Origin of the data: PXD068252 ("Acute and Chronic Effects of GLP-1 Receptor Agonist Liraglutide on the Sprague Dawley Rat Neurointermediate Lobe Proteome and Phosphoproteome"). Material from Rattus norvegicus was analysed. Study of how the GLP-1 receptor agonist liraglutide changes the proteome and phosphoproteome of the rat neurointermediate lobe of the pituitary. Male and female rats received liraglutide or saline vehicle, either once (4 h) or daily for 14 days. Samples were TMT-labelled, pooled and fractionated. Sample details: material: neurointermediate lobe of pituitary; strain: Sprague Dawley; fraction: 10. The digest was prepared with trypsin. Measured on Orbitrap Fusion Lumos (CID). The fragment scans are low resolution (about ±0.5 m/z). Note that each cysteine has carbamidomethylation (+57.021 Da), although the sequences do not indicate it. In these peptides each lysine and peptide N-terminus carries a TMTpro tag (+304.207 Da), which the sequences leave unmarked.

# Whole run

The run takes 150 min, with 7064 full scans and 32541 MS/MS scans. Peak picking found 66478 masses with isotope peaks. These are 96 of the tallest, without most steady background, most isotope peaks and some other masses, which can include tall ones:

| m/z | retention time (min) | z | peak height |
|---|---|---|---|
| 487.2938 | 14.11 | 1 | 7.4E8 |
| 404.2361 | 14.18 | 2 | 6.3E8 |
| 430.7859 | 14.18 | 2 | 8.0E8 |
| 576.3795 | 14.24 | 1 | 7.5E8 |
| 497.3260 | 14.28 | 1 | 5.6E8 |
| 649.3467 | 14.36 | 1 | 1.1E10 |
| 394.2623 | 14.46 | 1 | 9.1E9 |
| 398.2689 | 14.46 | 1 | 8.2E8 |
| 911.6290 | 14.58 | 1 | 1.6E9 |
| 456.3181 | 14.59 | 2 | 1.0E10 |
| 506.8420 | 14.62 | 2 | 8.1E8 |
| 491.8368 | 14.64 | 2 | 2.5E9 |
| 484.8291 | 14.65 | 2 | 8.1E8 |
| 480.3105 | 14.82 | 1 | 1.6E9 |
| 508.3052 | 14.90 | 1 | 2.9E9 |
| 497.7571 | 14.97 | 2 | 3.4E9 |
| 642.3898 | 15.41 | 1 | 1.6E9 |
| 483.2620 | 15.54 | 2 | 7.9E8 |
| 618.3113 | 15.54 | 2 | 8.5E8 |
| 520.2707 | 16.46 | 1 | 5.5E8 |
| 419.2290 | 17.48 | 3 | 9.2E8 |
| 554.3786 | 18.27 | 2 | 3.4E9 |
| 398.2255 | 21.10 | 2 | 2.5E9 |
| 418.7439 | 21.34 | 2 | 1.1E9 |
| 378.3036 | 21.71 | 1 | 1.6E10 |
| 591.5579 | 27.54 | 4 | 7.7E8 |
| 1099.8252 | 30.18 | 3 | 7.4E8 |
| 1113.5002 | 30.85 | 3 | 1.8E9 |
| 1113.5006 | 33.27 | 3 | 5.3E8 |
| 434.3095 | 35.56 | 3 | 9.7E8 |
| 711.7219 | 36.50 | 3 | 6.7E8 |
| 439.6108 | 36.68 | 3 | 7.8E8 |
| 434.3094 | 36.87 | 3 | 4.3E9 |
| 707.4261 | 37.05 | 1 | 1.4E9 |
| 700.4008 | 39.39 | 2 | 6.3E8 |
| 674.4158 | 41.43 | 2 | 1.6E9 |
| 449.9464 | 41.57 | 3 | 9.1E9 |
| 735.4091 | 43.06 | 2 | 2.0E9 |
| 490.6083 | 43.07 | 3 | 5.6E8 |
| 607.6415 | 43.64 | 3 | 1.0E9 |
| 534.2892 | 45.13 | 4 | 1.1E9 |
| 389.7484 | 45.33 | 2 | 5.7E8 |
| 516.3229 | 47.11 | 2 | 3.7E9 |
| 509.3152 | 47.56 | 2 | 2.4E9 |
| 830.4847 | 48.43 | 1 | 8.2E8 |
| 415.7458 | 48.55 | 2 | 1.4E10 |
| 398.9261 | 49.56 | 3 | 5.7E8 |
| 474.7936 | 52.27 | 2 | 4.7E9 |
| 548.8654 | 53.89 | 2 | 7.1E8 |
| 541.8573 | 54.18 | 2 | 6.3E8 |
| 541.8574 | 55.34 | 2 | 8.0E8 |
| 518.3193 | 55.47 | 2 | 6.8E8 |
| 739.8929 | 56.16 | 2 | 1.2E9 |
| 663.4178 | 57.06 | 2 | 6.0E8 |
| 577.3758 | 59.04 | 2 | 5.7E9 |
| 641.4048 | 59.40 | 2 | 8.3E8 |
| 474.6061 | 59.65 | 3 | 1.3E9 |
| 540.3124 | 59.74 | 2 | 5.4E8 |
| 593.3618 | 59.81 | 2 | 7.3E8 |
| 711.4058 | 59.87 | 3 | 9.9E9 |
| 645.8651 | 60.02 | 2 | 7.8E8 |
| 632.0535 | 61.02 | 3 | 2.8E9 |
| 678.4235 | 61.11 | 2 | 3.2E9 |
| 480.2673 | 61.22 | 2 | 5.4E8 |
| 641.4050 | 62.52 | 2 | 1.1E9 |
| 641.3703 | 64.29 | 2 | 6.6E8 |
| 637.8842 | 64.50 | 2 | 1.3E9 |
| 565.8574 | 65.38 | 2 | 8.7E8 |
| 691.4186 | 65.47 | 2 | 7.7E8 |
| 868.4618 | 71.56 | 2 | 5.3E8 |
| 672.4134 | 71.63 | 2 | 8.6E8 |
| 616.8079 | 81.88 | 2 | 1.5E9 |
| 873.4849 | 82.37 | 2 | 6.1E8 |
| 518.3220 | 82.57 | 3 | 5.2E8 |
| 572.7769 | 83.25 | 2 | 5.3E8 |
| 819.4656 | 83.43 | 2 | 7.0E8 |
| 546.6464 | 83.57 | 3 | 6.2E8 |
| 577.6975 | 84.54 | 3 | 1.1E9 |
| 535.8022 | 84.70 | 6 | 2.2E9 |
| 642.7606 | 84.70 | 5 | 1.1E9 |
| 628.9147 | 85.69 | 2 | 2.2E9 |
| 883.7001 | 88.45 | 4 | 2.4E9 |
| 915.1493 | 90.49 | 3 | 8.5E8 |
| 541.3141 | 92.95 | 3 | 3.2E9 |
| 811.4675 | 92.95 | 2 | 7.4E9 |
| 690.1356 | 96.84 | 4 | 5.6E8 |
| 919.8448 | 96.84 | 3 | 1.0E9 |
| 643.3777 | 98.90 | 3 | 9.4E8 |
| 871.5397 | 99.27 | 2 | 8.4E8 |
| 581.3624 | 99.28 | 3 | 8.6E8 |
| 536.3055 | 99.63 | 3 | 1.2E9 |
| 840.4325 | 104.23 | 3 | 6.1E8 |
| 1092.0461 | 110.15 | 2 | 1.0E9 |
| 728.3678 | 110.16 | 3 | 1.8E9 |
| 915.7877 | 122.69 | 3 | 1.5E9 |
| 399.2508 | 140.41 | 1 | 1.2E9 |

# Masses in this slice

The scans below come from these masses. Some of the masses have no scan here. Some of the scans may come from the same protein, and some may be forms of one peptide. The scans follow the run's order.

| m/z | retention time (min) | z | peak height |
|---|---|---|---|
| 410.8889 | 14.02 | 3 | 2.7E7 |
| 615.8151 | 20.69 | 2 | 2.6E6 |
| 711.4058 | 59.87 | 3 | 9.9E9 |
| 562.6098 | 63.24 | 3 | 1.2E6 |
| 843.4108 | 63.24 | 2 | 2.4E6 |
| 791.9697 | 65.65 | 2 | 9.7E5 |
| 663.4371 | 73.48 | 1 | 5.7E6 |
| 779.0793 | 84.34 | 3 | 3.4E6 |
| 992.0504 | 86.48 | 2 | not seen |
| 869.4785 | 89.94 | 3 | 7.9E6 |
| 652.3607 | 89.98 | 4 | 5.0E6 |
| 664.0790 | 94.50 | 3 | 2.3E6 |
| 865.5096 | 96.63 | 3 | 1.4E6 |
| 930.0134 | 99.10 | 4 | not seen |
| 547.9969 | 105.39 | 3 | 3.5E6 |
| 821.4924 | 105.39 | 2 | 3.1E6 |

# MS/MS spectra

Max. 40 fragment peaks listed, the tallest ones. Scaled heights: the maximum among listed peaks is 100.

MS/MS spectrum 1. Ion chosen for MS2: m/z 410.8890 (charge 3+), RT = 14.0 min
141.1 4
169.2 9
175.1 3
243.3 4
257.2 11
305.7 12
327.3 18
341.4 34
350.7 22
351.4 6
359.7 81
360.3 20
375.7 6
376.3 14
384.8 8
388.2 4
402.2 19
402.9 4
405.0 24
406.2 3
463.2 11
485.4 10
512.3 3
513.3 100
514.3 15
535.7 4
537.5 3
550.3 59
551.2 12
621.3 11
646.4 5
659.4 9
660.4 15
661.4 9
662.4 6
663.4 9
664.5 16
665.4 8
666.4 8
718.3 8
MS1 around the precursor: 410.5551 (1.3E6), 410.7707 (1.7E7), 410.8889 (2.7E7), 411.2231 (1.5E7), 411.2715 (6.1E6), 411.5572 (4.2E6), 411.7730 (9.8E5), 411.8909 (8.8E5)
Ion assignments: 513.3 -> b2, 359.7 -> y8++, 550.3 -> y6, 341.4 -> b4++, 405.0 -> precursor-H2O+++, 350.7 -> y8-H2O++, 514.3 -> b2 iso1, 376.3 -> b1, 305.7 -> b3++, 551.2 -> y6 iso1, 463.2 -> y5, 621.3 -> y7, 257.2 -> b2++, 485.4 -> a2 or b8++, 663.4 -> b4-H2O, 718.3 -> y8, 384.8 -> b5++, 375.7 -> b5-H2O++, 388.2 -> y4-H2O, 175.1 -> y1
Best hit: AHPASGGSSR
Confidence: 99%
Protein: Phosphoglucomutase 2 (Pgm2, F7FLB2)

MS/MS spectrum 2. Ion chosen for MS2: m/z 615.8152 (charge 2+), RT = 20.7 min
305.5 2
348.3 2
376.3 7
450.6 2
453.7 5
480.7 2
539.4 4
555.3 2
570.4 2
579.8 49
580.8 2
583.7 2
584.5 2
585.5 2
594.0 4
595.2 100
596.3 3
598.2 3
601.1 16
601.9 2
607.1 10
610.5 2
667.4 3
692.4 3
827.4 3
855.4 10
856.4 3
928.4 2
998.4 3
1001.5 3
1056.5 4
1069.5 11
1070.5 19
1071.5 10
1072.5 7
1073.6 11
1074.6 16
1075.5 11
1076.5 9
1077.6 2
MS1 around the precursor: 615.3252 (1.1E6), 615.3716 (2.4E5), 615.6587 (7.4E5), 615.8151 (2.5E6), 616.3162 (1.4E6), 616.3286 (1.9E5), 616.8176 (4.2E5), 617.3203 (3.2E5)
Ion assignments: 855.4 -> y7, 607.1 -> precursor-H2O++, 376.3 -> b1, 539.4 -> b2, 1056.5 -> b7, 827.4 -> b5, 856.4 -> y7 iso1, 692.4 -> y6, 667.4 -> b4, 348.3 -> a1, 928.4 -> b6, 610.5 -> b3
Best hit: AYAGCTQR
Confidence: 90%
Protein: Repulsive guidance molecule BMP co-receptor b (Rgmb, M0RB24)

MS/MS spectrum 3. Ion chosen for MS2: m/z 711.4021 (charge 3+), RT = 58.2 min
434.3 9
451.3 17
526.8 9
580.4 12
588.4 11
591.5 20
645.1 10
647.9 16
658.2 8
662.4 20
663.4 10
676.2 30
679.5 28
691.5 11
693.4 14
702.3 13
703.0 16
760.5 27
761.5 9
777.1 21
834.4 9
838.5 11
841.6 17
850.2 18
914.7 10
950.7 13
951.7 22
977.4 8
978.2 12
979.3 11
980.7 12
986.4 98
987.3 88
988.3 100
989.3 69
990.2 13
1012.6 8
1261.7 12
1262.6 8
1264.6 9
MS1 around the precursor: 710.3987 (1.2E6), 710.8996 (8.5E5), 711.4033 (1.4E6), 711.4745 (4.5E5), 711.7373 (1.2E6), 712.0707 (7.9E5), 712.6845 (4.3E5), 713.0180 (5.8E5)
Ion assignments: 951.7 -> y5, 777.1 -> b8++, 591.5 -> b5++, 850.2 -> y9++, 451.3 -> y1, 647.9 -> b6++, 580.4 -> y2, 838.5 -> y4, 691.5 -> y3-H2O, 434.3 -> b1, 526.8 -> b4++
Best hit: EGKEELEEEK
Confidence: 99%
Protein: Rhomboid-related protein 2 (Rhbdl2, A0ABK0LN46)

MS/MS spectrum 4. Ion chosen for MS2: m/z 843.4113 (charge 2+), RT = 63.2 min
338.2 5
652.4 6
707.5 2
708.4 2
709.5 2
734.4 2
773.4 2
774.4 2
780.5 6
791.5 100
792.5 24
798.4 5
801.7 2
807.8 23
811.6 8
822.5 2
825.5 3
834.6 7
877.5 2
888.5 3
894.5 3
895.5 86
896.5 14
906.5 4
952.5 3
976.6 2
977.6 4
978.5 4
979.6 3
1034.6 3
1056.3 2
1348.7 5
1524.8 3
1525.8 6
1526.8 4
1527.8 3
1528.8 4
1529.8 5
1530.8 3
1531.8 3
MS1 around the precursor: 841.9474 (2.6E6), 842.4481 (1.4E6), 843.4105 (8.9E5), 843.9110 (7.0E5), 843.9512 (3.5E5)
Ion assignments: 791.5 -> y7, 895.5 -> b5, 792.5 -> y7 iso1, 896.5 -> b5 iso1, 834.6 -> precursor-H2O++, 652.4 -> b3, 780.5 -> b4, 1348.7 -> b10, 338.2 -> y2, 906.5 -> y8, 888.5 -> y8-H2O, 952.5 -> b6, 1034.6 -> y9, 773.4 -> y7-H2O, 734.4 -> y6, 877.5 -> b5-H2O
Best hit: SMEQN[Deamidated]GPGLEYR
Confidence: 90%
Protein: Neural cell adhesion molecule L1-like protein (Chl1, M0RC17)

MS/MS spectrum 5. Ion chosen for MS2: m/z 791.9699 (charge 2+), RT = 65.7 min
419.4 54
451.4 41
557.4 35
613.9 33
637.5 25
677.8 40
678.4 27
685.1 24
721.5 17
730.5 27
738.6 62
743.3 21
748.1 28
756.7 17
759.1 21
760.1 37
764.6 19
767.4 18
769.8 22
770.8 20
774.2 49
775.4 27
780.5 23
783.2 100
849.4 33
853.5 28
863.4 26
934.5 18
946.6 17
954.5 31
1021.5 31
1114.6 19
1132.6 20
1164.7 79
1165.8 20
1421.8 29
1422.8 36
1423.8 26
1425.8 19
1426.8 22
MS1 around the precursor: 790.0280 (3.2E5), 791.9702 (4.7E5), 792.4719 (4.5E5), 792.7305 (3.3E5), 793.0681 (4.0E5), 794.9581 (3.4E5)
Ion assignments: 783.2 -> precursor-H2O++, 1164.7 -> y8, 419.4 -> b1, 451.4 -> y1, 954.5 -> y6, 853.5 -> y5, 730.5 -> b4, 637.5 -> y3, 1165.8 -> y8 iso1, 1132.6 -> b8, 1114.6 -> b8-H2O, 946.6 -> b6
Best hit: NPLTSESVK
Confidence: 99%
Protein: Phosphoglucomutase 2 (Pgm2, F7FLB2)

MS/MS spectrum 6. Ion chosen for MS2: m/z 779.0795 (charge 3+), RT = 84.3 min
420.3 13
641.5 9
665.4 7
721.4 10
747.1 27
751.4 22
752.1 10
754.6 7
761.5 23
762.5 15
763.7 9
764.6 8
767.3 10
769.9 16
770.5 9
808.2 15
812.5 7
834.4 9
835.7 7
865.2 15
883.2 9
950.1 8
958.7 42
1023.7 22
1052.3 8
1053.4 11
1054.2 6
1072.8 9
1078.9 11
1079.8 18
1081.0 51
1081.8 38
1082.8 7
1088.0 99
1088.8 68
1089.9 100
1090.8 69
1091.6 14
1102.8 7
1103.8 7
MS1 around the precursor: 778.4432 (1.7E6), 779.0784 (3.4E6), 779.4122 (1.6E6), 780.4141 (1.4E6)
Ion assignments: 1081.0 -> b14++, 958.7 -> y14++, 1023.7 -> b13++, 751.4 -> b8++, 808.2 -> b9++, 865.2 -> b10++, 420.3 -> b1, 721.4 -> y6, 834.4 -> y7, 812.5 -> b4, 665.4 -> b3
Best hit: DNMFSGLKINSTEDR
Confidence: 99%
Protein: Glucose-6-phosphate isomerase (Gpi, Q6P6V0)

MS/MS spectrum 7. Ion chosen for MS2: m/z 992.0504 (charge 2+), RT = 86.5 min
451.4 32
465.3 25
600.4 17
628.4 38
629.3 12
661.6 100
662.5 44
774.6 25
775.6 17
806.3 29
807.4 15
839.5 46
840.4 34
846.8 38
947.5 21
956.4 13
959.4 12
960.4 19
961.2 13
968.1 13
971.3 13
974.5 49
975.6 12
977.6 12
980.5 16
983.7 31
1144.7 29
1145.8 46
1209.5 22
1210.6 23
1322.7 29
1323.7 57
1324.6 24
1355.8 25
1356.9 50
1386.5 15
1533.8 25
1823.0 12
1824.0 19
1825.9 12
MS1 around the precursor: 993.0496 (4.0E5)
Ion assignments: 661.6 -> y3, 839.5 -> b4, 662.5 -> y3 iso1, 628.4 -> b2, 451.4 -> y1, 1322.7 -> b9, 1144.7 -> y8, 465.3 -> b1, 1355.8 -> y10, 774.6 -> y4, 1209.5 -> b8, 600.4 -> a2, 629.3 -> b2 iso1
Best hit: CYPNPGSELPLK
Confidence: 99%
Protein: Insulin-like growth factor-binding protein 2 (Igfbp2, P12843)

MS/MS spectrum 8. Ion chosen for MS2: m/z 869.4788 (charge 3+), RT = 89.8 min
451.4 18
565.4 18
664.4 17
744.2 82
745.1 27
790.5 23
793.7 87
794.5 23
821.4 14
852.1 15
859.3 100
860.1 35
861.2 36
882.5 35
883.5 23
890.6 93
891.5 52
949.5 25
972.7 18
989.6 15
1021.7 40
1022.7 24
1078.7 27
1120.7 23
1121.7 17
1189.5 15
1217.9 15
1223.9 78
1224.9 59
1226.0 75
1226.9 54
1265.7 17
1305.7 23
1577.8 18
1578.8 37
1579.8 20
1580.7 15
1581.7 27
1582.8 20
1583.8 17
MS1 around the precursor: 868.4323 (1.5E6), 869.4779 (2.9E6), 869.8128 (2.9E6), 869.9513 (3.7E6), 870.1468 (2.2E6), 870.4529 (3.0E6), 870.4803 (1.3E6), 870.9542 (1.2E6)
Ion assignments: 859.3 -> b10++, 890.6 -> y5, 793.7 -> b9++, 744.2 -> b8++, 891.5 -> y5 iso1, 1021.7 -> b13++ or y6, 882.5 -> b5, 1078.7 -> b14++, 1120.7 -> y7, 883.5 -> b5 iso1, 565.4 -> y2, 451.4 -> y1, 1121.7 -> y7 iso1, 664.4 -> y3
Best hit: SIMMDGKDVMPEVNK
Confidence: 99%
Protein: Glucose-6-phosphate isomerase (Gpi, Q6P6V0)

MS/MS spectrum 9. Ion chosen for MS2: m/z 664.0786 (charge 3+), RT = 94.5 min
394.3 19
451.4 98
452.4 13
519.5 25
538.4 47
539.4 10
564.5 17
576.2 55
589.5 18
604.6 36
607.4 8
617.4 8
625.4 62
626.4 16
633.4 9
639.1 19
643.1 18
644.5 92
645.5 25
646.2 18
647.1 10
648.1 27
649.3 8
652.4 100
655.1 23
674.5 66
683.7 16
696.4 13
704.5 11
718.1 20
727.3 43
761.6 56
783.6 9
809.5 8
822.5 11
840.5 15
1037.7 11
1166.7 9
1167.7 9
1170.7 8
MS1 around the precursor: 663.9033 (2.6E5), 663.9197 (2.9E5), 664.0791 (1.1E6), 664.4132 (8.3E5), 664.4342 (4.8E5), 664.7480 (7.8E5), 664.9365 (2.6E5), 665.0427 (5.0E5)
Ion assignments: 451.4 -> y1, 644.5 -> b3, 625.4 -> y3, 761.6 -> b13-H2O++, 576.2 -> b8++, 538.4 -> y2, 727.3 -> b12++, 604.6 -> b9++, 648.1 -> b10++, 519.5 -> b7++, 645.5 -> b3 iso1, 718.1 -> b12-H2O++, 639.1 -> b10-H2O++, 683.7 -> b11++, 840.5 -> y6, 696.4 -> y4, 452.4 -> y1 iso1, 822.5 -> y6-H2O, 1037.7 -> b7, 539.4 -> y2 iso1, 783.6 -> y5, 607.4 -> y3-H2O
Best hit: LLLPPAQIGSASSK
Confidence: 99%
Protein: Neural cell adhesion molecule L1-like protein (Chl1, M0RC17)

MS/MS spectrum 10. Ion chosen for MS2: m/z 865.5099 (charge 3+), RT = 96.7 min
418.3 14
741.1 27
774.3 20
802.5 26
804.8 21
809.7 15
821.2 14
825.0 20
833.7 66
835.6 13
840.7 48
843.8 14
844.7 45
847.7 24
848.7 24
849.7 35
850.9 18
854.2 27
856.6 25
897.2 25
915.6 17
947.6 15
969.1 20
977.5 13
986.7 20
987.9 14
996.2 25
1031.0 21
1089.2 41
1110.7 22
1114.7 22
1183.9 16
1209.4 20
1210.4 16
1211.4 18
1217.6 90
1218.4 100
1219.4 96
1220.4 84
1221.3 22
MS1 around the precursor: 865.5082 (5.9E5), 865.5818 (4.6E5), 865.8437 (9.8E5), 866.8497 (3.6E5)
Ion assignments: 840.7 -> b11++, 844.7 -> y13++, 1089.2 -> y18++, 741.1 -> b9++, 802.5 -> y7, 996.2 -> y16++, 897.2 -> b12++, 1110.7 -> b16++, 1114.7 -> y10, 804.8 -> b10++, 986.7 -> y9, 774.3 -> y11++ or b5-H2O, 915.6 -> y8, 809.7 -> y12++, 947.6 -> b13++, 418.3 -> b1, 977.5 -> b7
Best hit: LGESTNAAKQAITQVVISR
Confidence: 99%
Protein: Sideroflexin-1 (Sfxn1, Q63965)

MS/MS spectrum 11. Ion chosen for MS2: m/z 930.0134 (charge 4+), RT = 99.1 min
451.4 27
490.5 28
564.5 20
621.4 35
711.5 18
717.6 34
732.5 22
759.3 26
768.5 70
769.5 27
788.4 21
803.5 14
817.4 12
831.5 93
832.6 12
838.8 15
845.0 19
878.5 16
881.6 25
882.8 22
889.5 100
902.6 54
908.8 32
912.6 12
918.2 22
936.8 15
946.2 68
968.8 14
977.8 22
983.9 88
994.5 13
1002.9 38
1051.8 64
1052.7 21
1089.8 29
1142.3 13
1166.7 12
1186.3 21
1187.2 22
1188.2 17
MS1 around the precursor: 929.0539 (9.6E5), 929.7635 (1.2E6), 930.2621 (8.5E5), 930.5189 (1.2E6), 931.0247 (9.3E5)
Ion assignments: 889.5 -> b20+++, 983.9 -> b23+++, 768.5 -> y4, 946.2 -> b22+++, 1051.8 -> y7, 1002.9 -> b24+++, 717.6 -> b7++, 490.5 -> b3++, 451.4 -> y1, 769.5 -> y4 iso1, 759.3 -> b16+++, 881.6 -> y5, 918.2 -> b12++, 1052.7 -> y7 iso1, 788.4 -> b17+++, 564.5 -> y2, 711.5 -> y3, 968.8 -> b13++, 1142.3 -> y20++, 994.5 -> y6, 1166.7 -> y8, 817.4 -> b18+++
Best hit: KIEPELDGSSAVTSHDSSTN[Deamidated]GLIGFIK picked at isotope +1
Confidence: 90%
Protein: Glucose-6-phosphate isomerase (Gpi, Q6P6V0)

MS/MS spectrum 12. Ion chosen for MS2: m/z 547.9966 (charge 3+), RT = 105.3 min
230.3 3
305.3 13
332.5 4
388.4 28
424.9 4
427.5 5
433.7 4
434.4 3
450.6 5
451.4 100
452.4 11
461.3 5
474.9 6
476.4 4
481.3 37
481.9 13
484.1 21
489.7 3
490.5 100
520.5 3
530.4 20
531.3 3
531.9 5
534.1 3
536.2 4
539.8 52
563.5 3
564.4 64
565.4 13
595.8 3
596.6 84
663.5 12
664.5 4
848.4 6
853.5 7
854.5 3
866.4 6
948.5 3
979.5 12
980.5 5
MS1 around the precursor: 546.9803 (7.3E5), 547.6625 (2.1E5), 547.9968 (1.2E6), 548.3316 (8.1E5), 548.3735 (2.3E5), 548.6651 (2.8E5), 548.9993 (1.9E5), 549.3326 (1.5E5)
Ion assignments: 451.4 -> y1, 490.5 -> b6++, 596.6 -> b8++, 564.4 -> y2, 539.8 -> b7++, 565.4 -> y2 iso1, 663.5 -> y3, 979.5 -> b6, 452.4 -> y1 iso1, 848.4 -> b5-H2O, 866.4 -> b5, 980.5 -> b6 iso1, 433.7 -> b5++, 332.5 -> y3++, 424.9 -> b5-H2O++
Best hit: DIMDSLVLK
Confidence: 99%
Protein: Leucine rich repeat containing 47 (Lrrc47, F1LT49)

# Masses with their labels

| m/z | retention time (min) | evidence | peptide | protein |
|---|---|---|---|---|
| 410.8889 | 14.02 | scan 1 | AHPASGGSSR | Pgm2 |
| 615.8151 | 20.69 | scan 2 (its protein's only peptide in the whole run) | AYAGCTQR | Rgmb (rests on one peptide) |
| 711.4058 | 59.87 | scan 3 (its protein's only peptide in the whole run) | EGKEELEEEK | Rhbdl2 (rests on one peptide) |
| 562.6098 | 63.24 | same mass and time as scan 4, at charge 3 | SMEQN[Deamidated]GPGLEYR | Chl1 |
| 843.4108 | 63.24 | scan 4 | SMEQN[Deamidated]GPGLEYR | Chl1 |
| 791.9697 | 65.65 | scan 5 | NPLTSESVK | Pgm2 |
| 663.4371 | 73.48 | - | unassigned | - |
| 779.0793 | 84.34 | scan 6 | DNMFSGLKINSTEDR | Gpi |
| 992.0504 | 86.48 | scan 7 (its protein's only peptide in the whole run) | CYPNPGSELPLK | Igfbp2 (rests on one peptide) |
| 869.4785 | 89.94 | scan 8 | SIMMDGKDVMPEVNK | Gpi |
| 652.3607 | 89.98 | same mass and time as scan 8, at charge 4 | SIMMDGKDVMPEVNK | Gpi |
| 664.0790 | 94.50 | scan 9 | LLLPPAQIGSASSK | Chl1 |
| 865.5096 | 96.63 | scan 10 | LGESTNAAKQAITQVVISR | Sfxn1 |
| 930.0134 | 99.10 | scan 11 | KIEPELDGSSAVTSHDSSTN[Deamidated]GLIGFIK picked at isotope +1 | Gpi |
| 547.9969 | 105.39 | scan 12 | DIMDSLVLK | Lrrc47 |
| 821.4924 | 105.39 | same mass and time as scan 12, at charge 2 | DIMDSLVLK | Lrrc47 |

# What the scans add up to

- Scans 1 and 5: 2 peptides of Phosphoglucomutase 2 (Pgm2, F7FLB2). These scans cover residues 59-67 and 140-149 of its 643 residues.
- Scans 4 and 9: 2 peptides of Neural cell adhesion molecule L1-like protein (Chl1, M0RC17). These scans cover residues 252-265 and 752-763 of its 1224 residues.
- Scans 6, 8 and 11: 3 peptides of Glucose-6-phosphate isomerase (Gpi, Q6P6V0). These scans cover residues 82-96, 110-124 and 524-550 of its 558 residues.